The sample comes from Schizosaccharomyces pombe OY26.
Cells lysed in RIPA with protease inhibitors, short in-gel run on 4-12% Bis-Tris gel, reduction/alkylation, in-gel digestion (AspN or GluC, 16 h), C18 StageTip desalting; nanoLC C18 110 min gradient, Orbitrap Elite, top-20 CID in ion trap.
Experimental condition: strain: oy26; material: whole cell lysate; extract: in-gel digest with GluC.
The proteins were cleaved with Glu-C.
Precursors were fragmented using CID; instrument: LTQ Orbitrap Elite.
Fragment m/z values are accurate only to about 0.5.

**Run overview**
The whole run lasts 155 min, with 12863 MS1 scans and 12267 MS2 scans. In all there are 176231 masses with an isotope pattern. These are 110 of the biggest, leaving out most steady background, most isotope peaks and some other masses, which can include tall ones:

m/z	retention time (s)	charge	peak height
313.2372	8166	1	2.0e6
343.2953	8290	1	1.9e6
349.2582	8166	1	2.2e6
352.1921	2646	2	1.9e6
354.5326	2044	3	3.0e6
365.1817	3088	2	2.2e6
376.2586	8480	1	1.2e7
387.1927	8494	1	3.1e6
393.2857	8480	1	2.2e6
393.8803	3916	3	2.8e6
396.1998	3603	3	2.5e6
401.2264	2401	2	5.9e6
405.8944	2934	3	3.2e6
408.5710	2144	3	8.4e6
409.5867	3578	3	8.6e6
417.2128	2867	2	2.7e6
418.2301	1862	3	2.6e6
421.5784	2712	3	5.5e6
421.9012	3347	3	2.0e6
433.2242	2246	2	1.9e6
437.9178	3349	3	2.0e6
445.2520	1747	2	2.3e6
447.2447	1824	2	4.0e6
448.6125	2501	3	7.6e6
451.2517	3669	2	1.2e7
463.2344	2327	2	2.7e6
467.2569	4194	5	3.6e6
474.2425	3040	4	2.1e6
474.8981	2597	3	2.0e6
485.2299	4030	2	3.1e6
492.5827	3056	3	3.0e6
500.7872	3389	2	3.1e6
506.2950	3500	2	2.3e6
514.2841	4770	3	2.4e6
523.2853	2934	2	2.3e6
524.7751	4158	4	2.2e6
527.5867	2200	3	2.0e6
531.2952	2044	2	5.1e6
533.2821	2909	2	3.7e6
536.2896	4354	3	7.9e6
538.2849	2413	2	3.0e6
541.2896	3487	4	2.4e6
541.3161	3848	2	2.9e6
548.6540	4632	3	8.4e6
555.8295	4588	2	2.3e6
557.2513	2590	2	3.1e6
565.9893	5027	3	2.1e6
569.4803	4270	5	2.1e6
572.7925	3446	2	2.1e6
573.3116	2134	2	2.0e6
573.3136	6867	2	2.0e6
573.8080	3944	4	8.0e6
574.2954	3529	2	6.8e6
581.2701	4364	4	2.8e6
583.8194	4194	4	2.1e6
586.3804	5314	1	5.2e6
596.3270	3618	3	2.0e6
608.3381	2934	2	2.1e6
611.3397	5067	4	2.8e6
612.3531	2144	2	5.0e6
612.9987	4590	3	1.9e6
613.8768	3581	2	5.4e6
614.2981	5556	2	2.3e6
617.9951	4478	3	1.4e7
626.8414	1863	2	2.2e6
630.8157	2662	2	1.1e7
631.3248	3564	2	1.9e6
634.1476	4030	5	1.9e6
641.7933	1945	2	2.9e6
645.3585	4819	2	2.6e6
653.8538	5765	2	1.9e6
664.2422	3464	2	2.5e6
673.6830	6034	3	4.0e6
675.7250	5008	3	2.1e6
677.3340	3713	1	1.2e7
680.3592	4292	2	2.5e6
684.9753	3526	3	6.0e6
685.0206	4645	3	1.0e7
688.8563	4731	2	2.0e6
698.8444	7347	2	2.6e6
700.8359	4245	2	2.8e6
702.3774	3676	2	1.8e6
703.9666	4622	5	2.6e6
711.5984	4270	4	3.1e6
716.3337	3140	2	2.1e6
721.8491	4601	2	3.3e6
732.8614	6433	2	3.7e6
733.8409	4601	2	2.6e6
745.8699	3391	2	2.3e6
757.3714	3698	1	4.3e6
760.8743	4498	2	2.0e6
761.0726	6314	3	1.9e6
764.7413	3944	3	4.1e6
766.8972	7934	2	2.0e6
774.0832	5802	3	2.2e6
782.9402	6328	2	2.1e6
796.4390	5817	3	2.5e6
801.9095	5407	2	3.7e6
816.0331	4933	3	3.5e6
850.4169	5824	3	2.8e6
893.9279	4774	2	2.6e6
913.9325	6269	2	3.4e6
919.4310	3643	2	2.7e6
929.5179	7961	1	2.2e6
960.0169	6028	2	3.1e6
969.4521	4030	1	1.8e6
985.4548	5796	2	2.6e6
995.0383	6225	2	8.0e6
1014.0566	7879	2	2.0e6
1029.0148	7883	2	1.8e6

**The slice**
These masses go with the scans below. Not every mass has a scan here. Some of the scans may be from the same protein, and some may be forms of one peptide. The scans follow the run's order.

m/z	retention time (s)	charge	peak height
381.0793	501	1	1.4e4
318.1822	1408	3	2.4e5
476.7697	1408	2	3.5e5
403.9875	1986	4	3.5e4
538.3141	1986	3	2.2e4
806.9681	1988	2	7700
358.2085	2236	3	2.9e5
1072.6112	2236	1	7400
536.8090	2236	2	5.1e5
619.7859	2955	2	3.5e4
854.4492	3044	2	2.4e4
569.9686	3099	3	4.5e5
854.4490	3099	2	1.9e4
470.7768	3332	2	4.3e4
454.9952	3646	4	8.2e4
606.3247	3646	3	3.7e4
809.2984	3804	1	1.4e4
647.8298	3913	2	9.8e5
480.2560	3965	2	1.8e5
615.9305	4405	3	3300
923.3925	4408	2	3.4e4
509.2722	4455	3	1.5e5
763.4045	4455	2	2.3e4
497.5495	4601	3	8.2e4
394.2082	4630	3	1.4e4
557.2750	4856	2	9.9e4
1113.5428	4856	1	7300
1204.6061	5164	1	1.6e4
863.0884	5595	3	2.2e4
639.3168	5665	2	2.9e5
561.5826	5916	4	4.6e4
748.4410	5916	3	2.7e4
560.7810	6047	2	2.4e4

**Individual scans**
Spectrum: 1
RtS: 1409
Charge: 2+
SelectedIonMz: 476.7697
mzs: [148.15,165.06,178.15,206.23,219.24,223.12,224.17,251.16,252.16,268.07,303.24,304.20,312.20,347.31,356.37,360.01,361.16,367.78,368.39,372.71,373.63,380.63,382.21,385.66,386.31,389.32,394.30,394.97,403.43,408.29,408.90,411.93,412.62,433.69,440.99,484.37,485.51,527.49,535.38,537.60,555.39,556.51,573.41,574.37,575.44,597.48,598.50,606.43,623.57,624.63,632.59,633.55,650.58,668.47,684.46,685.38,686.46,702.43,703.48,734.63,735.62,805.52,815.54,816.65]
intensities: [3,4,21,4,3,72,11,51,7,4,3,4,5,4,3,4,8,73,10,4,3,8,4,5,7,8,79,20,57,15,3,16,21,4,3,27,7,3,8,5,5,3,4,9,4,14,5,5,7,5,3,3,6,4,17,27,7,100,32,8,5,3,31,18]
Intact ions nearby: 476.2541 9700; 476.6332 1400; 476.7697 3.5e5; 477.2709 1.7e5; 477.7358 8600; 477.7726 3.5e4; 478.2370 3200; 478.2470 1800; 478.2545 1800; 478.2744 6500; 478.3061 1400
Marked peaks:
y1 148.15
y2 219.24
a2 223.12
b2 251.16
y3 347.31
b3-H2O 361.16
b6++ 367.78
b7++ 403.43
y7++ 408.29
b4 535.38
y5 574.37
y5 isotope 575.44
b5 606.43
y6-H2O 684.46
y6-NH3 685.38
y6-NH3 isotope 686.46
y6 702.43
y6 isotope 703.48
b7 805.52
y7 815.54
y7 isotope 816.65
Proposed peptide: HIQRAKAE
Conf.: 99%
Alternatives: -
Protein: Large ribosomal subunit protein eL19A (rpl1901, P05734) (or a close relative)

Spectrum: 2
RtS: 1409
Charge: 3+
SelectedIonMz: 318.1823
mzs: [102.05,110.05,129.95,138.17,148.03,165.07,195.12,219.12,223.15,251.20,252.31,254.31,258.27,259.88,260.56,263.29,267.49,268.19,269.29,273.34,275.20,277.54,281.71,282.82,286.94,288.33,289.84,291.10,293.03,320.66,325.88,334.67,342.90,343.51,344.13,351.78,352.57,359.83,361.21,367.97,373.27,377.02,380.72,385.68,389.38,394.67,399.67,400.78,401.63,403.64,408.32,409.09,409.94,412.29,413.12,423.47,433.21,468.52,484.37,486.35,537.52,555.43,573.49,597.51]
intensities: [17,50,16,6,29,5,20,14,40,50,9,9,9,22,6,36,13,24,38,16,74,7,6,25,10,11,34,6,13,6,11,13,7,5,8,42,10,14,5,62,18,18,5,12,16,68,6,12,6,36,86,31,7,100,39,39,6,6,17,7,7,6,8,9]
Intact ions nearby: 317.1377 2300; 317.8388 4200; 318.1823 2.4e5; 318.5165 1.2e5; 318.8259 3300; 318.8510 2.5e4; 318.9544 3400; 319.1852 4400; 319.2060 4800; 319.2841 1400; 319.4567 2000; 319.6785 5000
The same neutral mass as scan 1, in a different charge state and at about the same time. Recurring here: that scan's b2, b6++, b7++, y1, y2 and y7++.
Marked peaks:
immonium H 110.05
y1 148.03
y2 219.12
a2 223.15
b2 251.20
b4++ 268.19
b7+++ 269.29
y6++ 351.78
b3-H2O 361.21
b6++ 367.97
b7++ 403.64
y7++ 408.32
Proposed peptide: HIQRAKAE
Conf.: 99%
Alternatives: -
Protein: Large ribosomal subunit protein eL19A (rpl1901, P05734) (or a close relative)

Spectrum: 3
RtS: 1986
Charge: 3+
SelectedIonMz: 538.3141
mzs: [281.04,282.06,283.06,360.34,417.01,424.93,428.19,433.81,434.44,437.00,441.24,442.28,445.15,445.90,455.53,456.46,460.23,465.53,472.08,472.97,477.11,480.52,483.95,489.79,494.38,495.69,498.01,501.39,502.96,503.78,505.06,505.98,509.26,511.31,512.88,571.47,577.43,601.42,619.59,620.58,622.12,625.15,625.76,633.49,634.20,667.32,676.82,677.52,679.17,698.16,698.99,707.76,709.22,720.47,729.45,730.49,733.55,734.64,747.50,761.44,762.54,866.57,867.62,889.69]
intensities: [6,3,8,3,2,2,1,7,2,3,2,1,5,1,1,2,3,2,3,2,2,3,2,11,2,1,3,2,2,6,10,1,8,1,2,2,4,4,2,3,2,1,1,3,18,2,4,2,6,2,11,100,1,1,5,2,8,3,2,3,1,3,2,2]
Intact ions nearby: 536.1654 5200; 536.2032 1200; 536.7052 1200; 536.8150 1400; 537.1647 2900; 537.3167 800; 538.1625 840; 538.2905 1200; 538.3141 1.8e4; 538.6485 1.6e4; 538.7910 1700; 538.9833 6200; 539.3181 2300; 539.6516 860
Marked peaks:
y4 445.15
b13+++ or y8-NH3++ 489.79
b11++ 620.58
y12++ 707.76
b13++ 733.55
y7 866.57
y7 isotope 867.62
Proposed peptide: AKGNTFKHKRALIE
Conf.: 99%
Alternatives: -
Protein: Large ribosomal subunit protein eL19A (rpl1901, P05734) (or a close relative)

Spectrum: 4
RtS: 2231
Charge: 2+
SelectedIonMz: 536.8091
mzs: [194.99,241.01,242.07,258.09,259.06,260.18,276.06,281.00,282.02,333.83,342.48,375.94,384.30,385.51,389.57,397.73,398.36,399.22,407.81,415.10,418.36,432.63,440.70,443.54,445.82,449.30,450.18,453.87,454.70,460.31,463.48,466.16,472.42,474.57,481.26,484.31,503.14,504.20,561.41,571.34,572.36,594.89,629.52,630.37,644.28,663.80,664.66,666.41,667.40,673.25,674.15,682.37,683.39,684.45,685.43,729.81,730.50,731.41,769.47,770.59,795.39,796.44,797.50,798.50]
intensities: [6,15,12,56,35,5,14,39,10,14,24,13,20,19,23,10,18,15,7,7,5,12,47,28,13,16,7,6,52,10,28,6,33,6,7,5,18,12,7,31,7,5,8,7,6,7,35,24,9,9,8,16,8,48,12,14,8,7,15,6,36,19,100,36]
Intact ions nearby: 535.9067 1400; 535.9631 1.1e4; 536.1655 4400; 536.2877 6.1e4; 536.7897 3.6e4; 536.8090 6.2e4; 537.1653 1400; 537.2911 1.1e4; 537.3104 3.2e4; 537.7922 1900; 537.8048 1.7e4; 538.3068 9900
Marked peaks:
y2 276.06
b3 342.48
y3 389.57
b4 443.54
y4-H2O 484.31
b5 571.34
b5 isotope 572.36
b6-H2O 666.41
b6-H2O isotope 667.40
b6 684.45
b6 isotope 685.43
b7 797.50
b7 isotope 798.50
Proposed peptide: ANRTKLIQE
Conf.: 99%
Alternatives: -
Protein: Large ribosomal subunit protein eL19A (rpl1901, P05734) (or a close relative)

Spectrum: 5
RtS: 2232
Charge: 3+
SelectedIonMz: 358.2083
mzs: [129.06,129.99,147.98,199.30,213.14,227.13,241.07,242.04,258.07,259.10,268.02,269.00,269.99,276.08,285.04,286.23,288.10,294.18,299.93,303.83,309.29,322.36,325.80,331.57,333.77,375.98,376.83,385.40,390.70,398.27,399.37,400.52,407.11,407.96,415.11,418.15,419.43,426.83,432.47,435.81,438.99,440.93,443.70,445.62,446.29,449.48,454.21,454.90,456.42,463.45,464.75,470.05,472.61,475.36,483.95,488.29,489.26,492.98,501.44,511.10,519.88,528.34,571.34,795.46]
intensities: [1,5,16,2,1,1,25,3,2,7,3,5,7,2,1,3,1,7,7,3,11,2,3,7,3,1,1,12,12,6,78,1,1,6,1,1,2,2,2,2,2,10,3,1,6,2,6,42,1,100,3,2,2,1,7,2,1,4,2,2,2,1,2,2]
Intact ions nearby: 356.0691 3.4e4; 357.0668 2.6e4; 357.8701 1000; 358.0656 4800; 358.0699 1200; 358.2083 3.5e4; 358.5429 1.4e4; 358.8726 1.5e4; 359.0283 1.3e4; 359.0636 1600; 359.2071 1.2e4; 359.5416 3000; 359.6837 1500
Marked peaks:
y1-H2O 129.99
y1 147.98
y2-NH3 259.10
b5++ 286.23
b8+++ 309.29
b7-NH3++ or b7-H2O++ 390.70
b7++ 399.37
b8++ 463.45
Proposed peptide: ANRTKLIQE
Conf.: 99%
Alternatives: -
Protein: Large ribosomal subunit protein eL19A (rpl1901, P05734) (or a close relative)

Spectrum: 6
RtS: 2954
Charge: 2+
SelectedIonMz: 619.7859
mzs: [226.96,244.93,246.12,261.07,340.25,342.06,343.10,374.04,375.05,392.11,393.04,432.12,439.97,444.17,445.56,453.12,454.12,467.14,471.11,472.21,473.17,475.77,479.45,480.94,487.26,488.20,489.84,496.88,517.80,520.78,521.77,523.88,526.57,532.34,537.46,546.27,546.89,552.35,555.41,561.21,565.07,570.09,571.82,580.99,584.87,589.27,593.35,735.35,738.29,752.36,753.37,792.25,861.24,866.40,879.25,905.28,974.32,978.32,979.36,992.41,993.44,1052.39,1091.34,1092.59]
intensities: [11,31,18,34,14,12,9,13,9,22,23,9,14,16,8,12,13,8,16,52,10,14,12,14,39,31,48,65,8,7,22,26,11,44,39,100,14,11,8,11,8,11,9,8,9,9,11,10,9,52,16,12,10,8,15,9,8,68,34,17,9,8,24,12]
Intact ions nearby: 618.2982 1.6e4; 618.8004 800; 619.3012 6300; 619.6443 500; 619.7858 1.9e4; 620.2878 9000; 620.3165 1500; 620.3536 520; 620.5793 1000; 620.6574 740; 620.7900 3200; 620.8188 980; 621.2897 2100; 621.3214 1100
Marked peaks:
y2 261.07
y4 487.26
b9++ 489.84
y9-H2O++ 517.80
b10++ 546.27
y6 738.29
b7 752.36
b7 isotope 753.37
y7 866.40
b9 978.32
b9 isotope 979.36
y9 1052.39
b10 1091.34
Proposed peptide: VSADQHNPELE
Conf.: 99%
Alternatives: -
Protein: Rho GDP-dissociation inhibitor (SPAC6F12.06, O14224)

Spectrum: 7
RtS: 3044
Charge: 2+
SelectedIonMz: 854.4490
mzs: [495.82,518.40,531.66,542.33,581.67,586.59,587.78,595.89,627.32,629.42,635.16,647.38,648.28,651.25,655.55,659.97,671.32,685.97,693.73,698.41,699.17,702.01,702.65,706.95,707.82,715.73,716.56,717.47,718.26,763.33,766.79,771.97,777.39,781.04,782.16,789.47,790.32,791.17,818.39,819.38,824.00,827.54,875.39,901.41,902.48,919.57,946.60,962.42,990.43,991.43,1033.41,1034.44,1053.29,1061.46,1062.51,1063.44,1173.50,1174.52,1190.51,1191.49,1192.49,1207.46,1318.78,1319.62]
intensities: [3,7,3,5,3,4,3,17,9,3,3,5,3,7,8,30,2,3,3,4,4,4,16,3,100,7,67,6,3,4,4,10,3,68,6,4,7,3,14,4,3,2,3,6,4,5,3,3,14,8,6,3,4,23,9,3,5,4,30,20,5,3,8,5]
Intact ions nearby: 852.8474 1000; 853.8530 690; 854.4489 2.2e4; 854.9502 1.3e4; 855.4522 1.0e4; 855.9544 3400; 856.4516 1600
Marked peaks:
b4 542.33
b10++ 595.89
a5 627.32
y5 647.38
y5 isotope 648.28
b5 655.55
b11++ 659.97
b12++ 716.56
b13++ 781.04
y7 789.47
b6 818.39
b6 isotope 819.38
b7-H2O 901.41
b7 919.57
b8 990.43
b8 isotope 991.43
b9 1061.46
b9 isotope 1062.51
b10-NH3 1173.50
b10-NH3 isotope 1174.52
b10 1190.51
b10 isotope 1191.49
b11 1318.78
b11 isotope 1319.62
Proposed peptide: KREQLYTAAEKIEE
Conf.: 50%
Alternatives: KREQIYTAAEKIEE [50%]
Mass alone cannot separate the I and L versions.
Protein: Large ribosomal subunit protein eL19A (rpl1901, P05734) (or a close relative)

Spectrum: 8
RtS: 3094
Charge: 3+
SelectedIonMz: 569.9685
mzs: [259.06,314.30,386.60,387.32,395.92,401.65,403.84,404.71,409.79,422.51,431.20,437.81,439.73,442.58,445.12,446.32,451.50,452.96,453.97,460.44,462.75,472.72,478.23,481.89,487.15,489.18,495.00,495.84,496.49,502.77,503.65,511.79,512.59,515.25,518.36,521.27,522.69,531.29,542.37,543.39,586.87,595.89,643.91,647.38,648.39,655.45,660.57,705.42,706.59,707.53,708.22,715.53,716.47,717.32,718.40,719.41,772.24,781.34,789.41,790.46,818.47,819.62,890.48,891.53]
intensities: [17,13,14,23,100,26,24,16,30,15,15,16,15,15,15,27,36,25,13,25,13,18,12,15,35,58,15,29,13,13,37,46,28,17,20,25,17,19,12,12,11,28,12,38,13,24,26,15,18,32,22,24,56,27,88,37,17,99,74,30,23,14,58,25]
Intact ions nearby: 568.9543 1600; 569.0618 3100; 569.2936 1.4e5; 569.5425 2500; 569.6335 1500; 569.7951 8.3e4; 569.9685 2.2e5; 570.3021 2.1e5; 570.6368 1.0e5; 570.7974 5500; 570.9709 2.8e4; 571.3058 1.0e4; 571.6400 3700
Marked peaks:
b6++ 409.79
b7-H2O++ 451.50
b7++ 460.44
b8++ 495.84
y4 518.36
b9++ 531.29
b4 542.37
b10++ 595.89
y5 647.38
y5 isotope 648.39
b5 655.45
b12-H2O++ 707.53
b12++ 716.47
y6 718.40
y6 isotope 719.41
b13++ 781.34
y7 789.41
b6 818.47
b6 isotope 819.62
y8 890.48
y8 isotope 891.53
Proposed peptide: KREQLYTAAEKIEE
Conf.: 50%
Alternatives: KREQIYTAAEKIEE [50%]
Mass alone cannot separate the I and L versions.
Protein: Large ribosomal subunit protein eL19A (rpl1901, P05734) (or a close relative)

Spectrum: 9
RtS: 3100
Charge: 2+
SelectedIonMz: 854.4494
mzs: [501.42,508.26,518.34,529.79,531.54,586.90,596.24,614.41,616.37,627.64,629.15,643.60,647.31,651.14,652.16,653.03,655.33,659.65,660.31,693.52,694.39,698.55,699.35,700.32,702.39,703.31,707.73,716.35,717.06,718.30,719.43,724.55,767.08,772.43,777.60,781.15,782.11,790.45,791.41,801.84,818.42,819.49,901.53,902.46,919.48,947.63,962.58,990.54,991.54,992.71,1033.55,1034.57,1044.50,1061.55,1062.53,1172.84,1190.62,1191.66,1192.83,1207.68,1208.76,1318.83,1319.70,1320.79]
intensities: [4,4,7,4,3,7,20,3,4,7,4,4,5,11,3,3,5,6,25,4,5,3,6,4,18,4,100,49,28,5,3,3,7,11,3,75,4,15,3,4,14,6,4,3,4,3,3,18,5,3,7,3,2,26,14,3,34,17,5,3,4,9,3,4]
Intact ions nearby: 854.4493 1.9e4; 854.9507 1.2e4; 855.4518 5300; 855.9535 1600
Marked peaks:
y4 518.34
y5 647.31
b5 655.33
b12++ 716.35
b13++ 781.15
a6 or y13++ 790.45
b6 818.42
b6 isotope 819.49
b7-H2O 901.53
b7 919.48
a8 962.58
b8 990.54
b8 isotope 991.54
a9 1033.55
b9-NH3 1044.50
b9 1061.55
b9 isotope 1062.53
b10 1190.62
b10 isotope 1191.66
b11 1318.83
b11 isotope 1319.70
Proposed peptide: KREQLYTAAEKIEE
Conf.: 50%
Alternatives: KREQIYTAAEKIEE [50%]
Mass alone cannot separate the I and L versions.
Protein: Large ribosomal subunit protein eL19A (rpl1901, P05734) (or a close relative)

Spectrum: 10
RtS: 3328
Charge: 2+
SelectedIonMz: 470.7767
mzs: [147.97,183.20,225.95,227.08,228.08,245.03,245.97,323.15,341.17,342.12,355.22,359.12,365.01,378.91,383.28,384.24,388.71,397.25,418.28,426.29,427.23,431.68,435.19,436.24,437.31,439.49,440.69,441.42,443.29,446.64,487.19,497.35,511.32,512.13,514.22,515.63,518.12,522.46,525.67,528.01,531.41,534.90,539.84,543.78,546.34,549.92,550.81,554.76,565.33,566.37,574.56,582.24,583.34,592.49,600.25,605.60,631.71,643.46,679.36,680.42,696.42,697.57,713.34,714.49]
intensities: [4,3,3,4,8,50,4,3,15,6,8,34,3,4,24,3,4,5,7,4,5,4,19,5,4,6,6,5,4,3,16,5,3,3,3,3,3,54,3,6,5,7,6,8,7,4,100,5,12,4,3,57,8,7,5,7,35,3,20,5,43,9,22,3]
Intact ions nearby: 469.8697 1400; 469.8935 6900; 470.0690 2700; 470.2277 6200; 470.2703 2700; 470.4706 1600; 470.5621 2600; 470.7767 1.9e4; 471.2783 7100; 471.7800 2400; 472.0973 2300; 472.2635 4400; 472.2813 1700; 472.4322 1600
Marked peaks:
y1 147.97
y2-H2O 227.08
b2 228.08
y2 245.03
b3-H2O 323.15
b3 341.17
y3 359.12
a4 426.29
y4 487.19
b5-NH3 565.33
b5-NH3 isotope 566.37
b5 or y5-H2O 582.24
y5 600.25
b6-NH3 679.36
b6-NH3 isotope 680.42
b6 696.42
b6 isotope 697.57
y6 713.34
y6 isotope 714.49
Proposed peptide: VKLIQNPE
Conf.: 99%
Alternatives: -
Protein: Arginase (aru1, Q10066)

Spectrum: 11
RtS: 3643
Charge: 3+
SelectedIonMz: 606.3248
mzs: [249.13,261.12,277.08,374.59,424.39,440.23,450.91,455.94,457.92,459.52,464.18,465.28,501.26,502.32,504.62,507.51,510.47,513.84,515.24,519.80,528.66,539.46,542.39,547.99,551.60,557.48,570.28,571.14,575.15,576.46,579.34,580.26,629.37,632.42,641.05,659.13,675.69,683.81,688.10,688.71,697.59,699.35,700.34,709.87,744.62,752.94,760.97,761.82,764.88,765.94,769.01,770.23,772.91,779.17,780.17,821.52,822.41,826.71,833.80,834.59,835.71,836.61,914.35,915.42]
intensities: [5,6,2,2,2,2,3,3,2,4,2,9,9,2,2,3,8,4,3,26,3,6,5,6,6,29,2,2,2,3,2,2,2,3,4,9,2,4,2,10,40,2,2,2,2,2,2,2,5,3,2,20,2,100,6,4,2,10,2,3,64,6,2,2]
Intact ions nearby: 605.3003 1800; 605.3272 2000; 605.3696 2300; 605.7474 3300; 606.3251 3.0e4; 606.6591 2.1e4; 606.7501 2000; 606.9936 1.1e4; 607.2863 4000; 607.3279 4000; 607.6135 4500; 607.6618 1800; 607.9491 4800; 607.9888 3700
Marked peaks:
y2 261.12
b12+++ 465.28
b5 501.26
b5 isotope 502.32
b13+++ 519.80
b14+++ 557.48
b6 629.37
b11++ 641.05
y10++ 659.13
b12++ 697.59
y12++ 772.91
b13++ 779.17
b14-H2O++ 826.71
b14++ 835.71
Proposed peptide: SGKIDKHLYHTLYLE
Conf.: 99%
Alternatives: -
Protein: Large ribosomal subunit protein eL19A (rpl1901, P05734) (or a close relative)

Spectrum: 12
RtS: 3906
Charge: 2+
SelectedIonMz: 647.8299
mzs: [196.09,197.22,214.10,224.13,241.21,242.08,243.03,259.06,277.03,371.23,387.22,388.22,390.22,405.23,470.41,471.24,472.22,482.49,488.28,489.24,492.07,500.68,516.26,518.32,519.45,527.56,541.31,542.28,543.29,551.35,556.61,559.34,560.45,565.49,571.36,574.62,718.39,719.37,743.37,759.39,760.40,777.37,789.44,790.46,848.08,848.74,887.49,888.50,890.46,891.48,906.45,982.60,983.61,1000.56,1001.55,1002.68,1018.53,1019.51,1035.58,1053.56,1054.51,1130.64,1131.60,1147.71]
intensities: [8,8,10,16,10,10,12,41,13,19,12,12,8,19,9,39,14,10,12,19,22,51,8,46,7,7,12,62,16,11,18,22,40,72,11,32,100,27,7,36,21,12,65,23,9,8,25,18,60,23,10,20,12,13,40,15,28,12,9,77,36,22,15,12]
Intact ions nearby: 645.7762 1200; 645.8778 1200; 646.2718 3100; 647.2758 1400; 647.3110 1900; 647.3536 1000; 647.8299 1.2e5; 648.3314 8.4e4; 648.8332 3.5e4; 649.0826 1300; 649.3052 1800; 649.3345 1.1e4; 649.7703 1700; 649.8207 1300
Marked peaks:
a2 214.10
b2-H2O 224.13
y2 277.03
b3-H2O 387.22
y3 390.22
b3 405.23
b4-H2O 488.28
b4-NH3 489.24
y4 518.32
y4 isotope 519.45
y9++ 527.56
b5-H2O 559.34
y6 718.39
y6 isotope 719.37
b7-H2O 759.39
b7 777.37
y7 789.44
y7 isotope 790.46
b8-H2O 887.49
y8 890.46
y8 isotope 891.48
b9-H2O 1000.56
b9-NH3 1001.55
b9-NH3 isotope 1002.68
b9 1018.53
b9 isotope 1019.51
y9-H2O 1035.58
y9 1053.56
y9 isotope 1054.51
b10-NH3 1130.64
b10-NH3 isotope 1131.60
b10 1147.71
Proposed peptide: QLYTAAEKIEE
Conf.: 50%
Alternatives: QIYTAAEKIEE [50%]
Mass alone cannot separate the I and L versions.
Protein: Large ribosomal subunit protein eL19A (rpl1901, P05734) (or a close relative)

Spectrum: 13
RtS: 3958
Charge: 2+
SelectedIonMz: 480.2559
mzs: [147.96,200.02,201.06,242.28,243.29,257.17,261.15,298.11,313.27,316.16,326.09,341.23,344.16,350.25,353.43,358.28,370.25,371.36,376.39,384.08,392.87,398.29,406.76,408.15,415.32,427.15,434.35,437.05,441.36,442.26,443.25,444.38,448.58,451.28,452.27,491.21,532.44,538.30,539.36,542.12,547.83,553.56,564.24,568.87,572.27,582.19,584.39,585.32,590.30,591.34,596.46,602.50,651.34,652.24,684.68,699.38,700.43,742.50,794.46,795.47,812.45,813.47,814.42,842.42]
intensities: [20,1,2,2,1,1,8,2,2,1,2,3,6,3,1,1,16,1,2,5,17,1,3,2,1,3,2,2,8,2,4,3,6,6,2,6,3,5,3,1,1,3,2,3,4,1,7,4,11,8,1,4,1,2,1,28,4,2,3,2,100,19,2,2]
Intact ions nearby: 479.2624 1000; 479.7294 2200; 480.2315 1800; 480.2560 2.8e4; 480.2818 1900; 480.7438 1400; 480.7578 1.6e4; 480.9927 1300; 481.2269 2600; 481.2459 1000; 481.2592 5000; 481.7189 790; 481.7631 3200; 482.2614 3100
Marked peaks:
y1 147.96
y2 261.15
b4 370.25
b4 isotope 371.36
a5 441.36
b5-H2O 451.28
y4 491.21
y5-H2O 572.27
b6 584.39
y5 590.30
b7 699.38
b7 isotope 700.43
b8-H2O 794.46
b8 812.45
b8 isotope 813.47
Proposed peptide: KAGLVDDLE
Conf.: 99%
Alternatives: -
Protein: Arginase (aru1, Q10066)

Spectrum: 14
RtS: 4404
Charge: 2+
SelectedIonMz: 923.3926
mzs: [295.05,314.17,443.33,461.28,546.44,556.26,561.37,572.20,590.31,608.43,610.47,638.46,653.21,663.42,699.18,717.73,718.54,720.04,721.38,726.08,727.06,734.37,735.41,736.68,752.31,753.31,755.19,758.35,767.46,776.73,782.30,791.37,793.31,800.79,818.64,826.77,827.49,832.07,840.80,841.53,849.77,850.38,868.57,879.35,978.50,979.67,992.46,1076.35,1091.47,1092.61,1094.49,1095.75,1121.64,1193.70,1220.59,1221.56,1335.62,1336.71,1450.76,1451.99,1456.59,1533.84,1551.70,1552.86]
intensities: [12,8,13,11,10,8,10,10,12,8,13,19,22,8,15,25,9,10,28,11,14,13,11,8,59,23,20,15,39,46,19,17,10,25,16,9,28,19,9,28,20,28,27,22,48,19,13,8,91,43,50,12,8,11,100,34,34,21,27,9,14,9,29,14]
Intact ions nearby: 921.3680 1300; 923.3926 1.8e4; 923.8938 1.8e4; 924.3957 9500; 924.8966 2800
Compared with scan 6, this peptide measures about 607.21 Da heavier. The peaks in common include scan 6's b7, b9, b10 and b10++. Moved by the same mass: scan 6's y2 to 868.57 (y7 here), y4 to 1094.49 (y9 here).
Marked peaks:
y2 295.05
b10++ 546.44
a6 610.47
b6 638.46
b13++ 726.08
b7-H2O 734.37
b7 752.31
b7 isotope 753.31
y6 755.19
b14++ 776.73
y7 868.57
b9 978.50
b9 isotope 979.67
b10 1091.47
b10 isotope 1092.61
y9 1094.49
b11 1220.59
b11 isotope 1221.56
b12 1335.62
b12 isotope 1336.71
b13 1450.76
y12-NH3 1456.59
b14 1551.70
b14 isotope 1552.86
Proposed peptide: VSADQHNPELEDDTFE
Conf.: 99%
Alternatives: -
Protein: Rho GDP-dissociation inhibitor (SPAC6F12.06, O14224)

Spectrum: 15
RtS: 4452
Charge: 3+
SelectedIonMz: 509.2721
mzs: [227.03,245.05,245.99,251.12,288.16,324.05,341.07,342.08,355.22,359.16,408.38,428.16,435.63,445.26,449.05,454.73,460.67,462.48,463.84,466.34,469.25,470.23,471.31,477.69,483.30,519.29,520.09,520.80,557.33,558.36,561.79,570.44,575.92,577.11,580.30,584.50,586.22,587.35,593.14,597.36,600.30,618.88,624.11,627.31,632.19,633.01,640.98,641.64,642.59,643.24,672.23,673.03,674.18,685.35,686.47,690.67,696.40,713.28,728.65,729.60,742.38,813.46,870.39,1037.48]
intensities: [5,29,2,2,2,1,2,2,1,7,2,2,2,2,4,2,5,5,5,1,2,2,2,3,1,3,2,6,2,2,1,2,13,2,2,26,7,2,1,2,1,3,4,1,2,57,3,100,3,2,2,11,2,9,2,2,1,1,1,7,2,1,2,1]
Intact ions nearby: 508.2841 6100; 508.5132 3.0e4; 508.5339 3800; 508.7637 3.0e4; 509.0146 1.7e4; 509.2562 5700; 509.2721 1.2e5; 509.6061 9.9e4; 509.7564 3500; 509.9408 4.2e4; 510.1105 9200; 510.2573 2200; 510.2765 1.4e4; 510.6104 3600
Marked peaks:
y2 245.05
b2 251.12
y3-NH3 342.08
y3 359.16
b8++ 463.84
y4-NH3 470.23
y9-H2O++ 519.29
b10++ 584.50
b5 586.22
b5 isotope 587.35
b11++ 641.64
b6 685.35
b6 isotope 686.47
Proposed peptide: HLGYDVKLIQNPE
Conf.: 99%
Alternatives: -
Protein: Arginase (aru1, Q10066)

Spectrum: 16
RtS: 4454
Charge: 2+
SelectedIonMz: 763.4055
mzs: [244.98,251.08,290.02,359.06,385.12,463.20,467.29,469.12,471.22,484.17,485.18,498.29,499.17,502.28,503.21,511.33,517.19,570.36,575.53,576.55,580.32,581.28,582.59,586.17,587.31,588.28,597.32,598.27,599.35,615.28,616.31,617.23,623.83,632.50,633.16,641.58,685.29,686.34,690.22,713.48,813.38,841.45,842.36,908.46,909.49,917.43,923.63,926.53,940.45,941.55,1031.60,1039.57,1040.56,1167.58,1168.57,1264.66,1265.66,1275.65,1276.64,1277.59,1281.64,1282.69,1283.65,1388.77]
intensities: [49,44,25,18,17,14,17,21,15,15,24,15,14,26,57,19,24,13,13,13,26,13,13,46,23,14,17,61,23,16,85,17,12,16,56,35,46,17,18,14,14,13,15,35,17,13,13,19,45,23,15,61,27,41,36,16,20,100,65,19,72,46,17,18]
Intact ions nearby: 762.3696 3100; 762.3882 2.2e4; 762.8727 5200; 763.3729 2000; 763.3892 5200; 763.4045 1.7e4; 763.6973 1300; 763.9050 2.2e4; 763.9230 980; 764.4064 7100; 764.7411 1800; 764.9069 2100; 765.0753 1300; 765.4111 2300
The same neutral mass as scan 15, in a different charge state and at about the same time. Shared peaks include scan 15's b2, b5, b6, b11++, y2 and y3.
Marked peaks:
y2 244.98
b2 251.08
b3-H2O 290.02
y3 359.06
y4-H2O 469.12
b4 471.22
b5 586.17
b5 isotope 587.31
b11++ 641.58
b6 685.29
b6 isotope 686.34
b7 813.38
y7 841.45
b8-H2O 908.46
b8-H2O isotope 909.49
b8 926.53
y8 940.45
y8 isotope 941.55
b9 1039.57
b9 isotope 1040.56
b10 1167.58
b10 isotope 1168.57
b11-NH3 1264.66
y11 1275.65
y11 isotope 1276.64
b11 1281.64
b11 isotope 1282.69
y12 1388.77
Proposed peptide: HLGYDVKLIQNPE
Conf.: 99%
Alternatives: -
Protein: Arginase (aru1, Q10066)

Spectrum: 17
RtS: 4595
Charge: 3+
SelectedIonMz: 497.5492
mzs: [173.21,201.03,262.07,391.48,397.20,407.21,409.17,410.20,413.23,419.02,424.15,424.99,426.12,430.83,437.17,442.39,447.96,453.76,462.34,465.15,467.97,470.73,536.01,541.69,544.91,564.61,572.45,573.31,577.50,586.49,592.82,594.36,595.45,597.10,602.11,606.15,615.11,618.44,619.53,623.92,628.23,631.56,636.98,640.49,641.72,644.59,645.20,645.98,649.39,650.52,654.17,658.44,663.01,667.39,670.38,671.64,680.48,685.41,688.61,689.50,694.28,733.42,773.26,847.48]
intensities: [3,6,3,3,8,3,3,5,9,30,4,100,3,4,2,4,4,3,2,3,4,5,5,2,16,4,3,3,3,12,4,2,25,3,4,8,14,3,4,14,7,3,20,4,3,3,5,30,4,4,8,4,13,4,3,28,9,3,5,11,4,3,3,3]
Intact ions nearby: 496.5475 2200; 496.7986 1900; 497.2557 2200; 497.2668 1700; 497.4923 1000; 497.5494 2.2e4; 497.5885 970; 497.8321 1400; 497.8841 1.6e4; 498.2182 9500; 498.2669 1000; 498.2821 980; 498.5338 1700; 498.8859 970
Marked peaks: none made
Proposed peptide: none found

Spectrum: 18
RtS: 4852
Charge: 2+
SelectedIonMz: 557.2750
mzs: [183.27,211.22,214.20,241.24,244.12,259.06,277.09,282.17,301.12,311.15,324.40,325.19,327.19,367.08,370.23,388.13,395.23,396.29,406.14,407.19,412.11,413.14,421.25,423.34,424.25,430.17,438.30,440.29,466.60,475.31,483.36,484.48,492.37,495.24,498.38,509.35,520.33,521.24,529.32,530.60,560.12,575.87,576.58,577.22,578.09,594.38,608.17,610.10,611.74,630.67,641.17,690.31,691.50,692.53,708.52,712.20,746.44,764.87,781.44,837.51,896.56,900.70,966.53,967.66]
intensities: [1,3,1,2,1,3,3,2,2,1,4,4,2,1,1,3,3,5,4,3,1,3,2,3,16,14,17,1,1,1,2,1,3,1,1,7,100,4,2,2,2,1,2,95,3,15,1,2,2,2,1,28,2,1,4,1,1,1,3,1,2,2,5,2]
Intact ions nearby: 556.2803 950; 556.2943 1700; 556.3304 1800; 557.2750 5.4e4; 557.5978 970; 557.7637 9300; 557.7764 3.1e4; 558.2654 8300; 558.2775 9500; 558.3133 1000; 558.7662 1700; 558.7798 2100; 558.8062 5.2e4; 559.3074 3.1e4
Marked peaks:
y2-H2O 259.06
y2 277.09
y3-H2O 388.13
a4 396.29
y3 406.14
b4 424.25
a5 509.35
y4 520.33
y4 isotope 521.24
y5-NH3 560.12
y5 577.22
y5 isotope 578.09
b6 594.38
y6 690.31
y6 isotope 691.50
b7 708.52
b9 966.53
b9 isotope 967.66
Proposed peptide: VNPLLGNEEE
Conf.: 99%
Alternatives: -
Protein: Arginase (aru1, Q10066)

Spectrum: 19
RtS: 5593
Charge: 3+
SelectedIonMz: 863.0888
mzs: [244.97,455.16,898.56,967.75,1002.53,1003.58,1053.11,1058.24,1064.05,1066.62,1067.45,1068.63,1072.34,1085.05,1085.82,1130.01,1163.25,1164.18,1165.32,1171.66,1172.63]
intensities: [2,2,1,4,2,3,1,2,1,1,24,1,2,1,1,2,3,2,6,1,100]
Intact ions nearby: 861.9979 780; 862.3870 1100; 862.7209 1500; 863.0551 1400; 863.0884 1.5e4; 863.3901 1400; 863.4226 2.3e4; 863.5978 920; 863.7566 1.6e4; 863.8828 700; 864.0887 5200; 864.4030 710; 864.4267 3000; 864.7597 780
Marked peaks:
y2 244.97
b20++ 1067.45
b22-H2O++ 1163.25
b11 1165.32
Proposed peptide: SSPSKNLHGC(cam)PLSFSLGYAEPLPE
Conf.: 60%
Alternatives: -
Protein: Arginase (aru1, Q10066) (or a close relative), if the peptide is right

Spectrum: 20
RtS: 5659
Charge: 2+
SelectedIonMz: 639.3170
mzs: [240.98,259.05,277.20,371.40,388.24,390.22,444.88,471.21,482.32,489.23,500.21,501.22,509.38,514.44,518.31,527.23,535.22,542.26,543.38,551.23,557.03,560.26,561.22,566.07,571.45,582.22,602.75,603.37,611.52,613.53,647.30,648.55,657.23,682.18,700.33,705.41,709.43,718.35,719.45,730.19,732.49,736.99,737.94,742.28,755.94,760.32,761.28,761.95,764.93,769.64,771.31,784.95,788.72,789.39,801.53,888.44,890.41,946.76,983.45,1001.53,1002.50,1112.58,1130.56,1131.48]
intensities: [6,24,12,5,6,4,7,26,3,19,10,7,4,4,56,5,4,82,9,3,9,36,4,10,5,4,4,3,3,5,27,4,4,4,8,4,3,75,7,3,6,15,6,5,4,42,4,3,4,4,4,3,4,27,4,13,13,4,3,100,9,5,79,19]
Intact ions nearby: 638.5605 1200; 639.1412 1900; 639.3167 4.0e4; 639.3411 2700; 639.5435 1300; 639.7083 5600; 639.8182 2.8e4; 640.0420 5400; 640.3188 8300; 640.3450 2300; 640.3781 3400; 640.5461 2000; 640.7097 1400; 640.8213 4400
Marked peaks:
y2-H2O 259.05
y2 277.20
b3 388.24
y3 390.22
b4-H2O 471.21
b4 489.23
y4-H2O 500.21
y4 518.31
y9++ 527.23
b5-H2O 542.26
b5-H2O isotope 543.38
b5 560.26
b5 isotope 561.22
b10++ 566.07
y5 647.30
y6-H2O 700.33
y6 718.35
y6 isotope 719.45
b7-H2O 742.28
b7 760.32
b7 isotope 761.28
y7-H2O 771.31
y7 789.39
b8 888.44
y8 890.41
b9-H2O 983.45
b9 1001.53
b9 isotope 1002.50
b10-H2O 1112.58
b10 1130.56
b10 isotope 1131.48
Proposed peptide: (pyro)-QLYTAAEKIEE
Conf.: 50%
Alternatives: (pyro)-QIYTAAEKIEE [50%]
Mass alone cannot separate the I and L versions.
Protein: Large ribosomal subunit protein eL19A (rpl1901, P05734) (or a close relative)

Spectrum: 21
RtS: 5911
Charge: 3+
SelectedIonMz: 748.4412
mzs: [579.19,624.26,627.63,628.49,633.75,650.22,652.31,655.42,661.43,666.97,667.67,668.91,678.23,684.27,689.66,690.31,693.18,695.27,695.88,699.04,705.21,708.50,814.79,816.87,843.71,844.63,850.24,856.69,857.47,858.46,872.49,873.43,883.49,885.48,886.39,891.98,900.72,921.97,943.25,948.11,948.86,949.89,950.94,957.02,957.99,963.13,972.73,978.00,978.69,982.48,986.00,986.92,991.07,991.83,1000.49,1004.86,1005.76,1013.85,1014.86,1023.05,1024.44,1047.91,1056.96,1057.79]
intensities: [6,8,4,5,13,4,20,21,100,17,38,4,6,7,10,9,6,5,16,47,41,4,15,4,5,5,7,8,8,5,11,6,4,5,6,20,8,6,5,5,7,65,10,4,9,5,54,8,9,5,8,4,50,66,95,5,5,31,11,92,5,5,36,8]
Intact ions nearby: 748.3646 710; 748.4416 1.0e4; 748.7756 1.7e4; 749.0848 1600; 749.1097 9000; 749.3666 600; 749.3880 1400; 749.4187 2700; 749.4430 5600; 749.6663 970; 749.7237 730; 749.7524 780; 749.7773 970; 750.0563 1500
Marked peaks:
b18+++ 633.75
y15++ 814.79
b16++ 857.47
y16++ 872.49
b18++ 949.89
b19++ 1000.49
y19++ 1023.05
b20++ 1056.96
Proposed peptide: AKTTVDLARSIVRTSLGQTLL
Conf.: 95%
Alternatives: -
Protein: Arginase (aru1, Q10066)

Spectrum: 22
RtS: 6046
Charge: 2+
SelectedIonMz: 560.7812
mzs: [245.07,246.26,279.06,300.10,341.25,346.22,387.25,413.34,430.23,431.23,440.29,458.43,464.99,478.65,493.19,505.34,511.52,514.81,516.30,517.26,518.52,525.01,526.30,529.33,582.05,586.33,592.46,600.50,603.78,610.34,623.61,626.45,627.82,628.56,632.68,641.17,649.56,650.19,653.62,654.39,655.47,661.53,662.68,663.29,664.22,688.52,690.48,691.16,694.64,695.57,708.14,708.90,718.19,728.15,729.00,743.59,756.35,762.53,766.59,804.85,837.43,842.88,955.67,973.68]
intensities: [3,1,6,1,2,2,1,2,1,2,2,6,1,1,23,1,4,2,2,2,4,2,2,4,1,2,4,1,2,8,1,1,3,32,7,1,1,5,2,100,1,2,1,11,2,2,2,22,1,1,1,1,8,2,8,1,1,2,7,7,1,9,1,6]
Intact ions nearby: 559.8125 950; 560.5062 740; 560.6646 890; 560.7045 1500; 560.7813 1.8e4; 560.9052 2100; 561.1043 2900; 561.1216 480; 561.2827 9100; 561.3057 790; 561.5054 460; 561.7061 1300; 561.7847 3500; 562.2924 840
Marked peaks:
y2 279.06
b5 458.43
y4 493.19
b6-H2O 511.52
b6 529.33
y5 592.46
b7-H2O 610.34
b7 628.56
y6 663.29
y6 isotope 664.22
b9 842.88
b10 973.68
Proposed peptide: SGTLVAVDVME
Conf.: 75%
Alternatives: TGSLVAVDVME [25%]
More than one peptide fits the precursor and some of the fragments.
Protein: Arginase (aru1, Q10066), if the peptide is right

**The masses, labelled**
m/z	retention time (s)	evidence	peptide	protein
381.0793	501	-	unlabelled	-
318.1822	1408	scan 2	HIQRAKAE	rpl1901 (or a close relative)
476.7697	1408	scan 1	HIQRAKAE	rpl1901 (or a close relative)
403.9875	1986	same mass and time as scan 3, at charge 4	AKGNTFKHKRALIE	rpl1901 (or a close relative)
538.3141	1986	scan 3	AKGNTFKHKRALIE	rpl1901 (or a close relative)
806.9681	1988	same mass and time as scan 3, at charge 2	AKGNTFKHKRALIE	rpl1901 (or a close relative)
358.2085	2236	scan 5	ANRTKLIQE	rpl1901 (or a close relative)
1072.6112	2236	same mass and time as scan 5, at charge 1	ANRTKLIQE	rpl1901 (or a close relative)
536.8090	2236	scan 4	ANRTKLIQE	rpl1901 (or a close relative)
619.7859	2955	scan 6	VSADQHNPELE	SPAC6F12.06
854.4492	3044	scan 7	KREQLYTAAEKIEE (I or L uncertain)	rpl1901 (or a close relative)
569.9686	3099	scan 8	KREQLYTAAEKIEE (I or L uncertain)	rpl1901 (or a close relative)
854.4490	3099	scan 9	KREQLYTAAEKIEE (I or L uncertain)	rpl1901 (or a close relative)
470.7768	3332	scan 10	VKLIQNPE	aru1
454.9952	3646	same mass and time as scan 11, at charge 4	SGKIDKHLYHTLYLE	rpl1901 (or a close relative)
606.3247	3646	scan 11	SGKIDKHLYHTLYLE	rpl1901 (or a close relative)
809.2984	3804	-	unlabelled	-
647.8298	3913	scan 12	QLYTAAEKIEE (I or L uncertain)	rpl1901 (or a close relative)
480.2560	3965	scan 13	KAGLVDDLE	aru1
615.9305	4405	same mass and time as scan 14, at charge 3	VSADQHNPELEDDTFE	SPAC6F12.06
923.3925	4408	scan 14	VSADQHNPELEDDTFE	SPAC6F12.06
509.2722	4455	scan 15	HLGYDVKLIQNPE	aru1
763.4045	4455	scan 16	HLGYDVKLIQNPE	aru1
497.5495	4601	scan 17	unlabelled	-
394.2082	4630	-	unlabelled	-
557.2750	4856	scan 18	VNPLLGNEEE	aru1
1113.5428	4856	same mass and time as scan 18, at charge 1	VNPLLGNEEE	aru1
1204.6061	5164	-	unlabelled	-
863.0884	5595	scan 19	SSPSKNLHGC(cam)PLSFSLGYAEPLPE (uncertain)	aru1 (or a close relative), if the peptide is right
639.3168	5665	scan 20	(pyro)-QLYTAAEKIEE (I or L uncertain)	rpl1901 (or a close relative)
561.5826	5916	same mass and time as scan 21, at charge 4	AKTTVDLARSIVRTSLGQTLL	aru1
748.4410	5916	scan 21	AKTTVDLARSIVRTSLGQTLL	aru1
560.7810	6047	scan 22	SGTLVAVDVME (uncertain)	aru1, if the peptide is right

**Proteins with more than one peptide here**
- Scans 1, 2, 3, 4, 5, 7, 8, 9, 11, 12 and 20: 6 peptides of Large ribosomal subunit protein eL19A (rpl1901, P05734). These scans cover residues 112-157 and 180-193 of its 193 residues. Each could also come from a close relative.
- Scans 6 and 14: 2 peptides of Rho GDP-dissociation inhibitor (SPAC6F12.06, O14224). These scans cover residues 7-22 of its 205 residues.
- Scans 10, 13, 15, 16, 18 and 21: 5 peptides of Arginase (aru1, Q10066). These scans cover residues 49-70 and 293-323 of its 323 residues. Scans 19 and 22 may belong here too.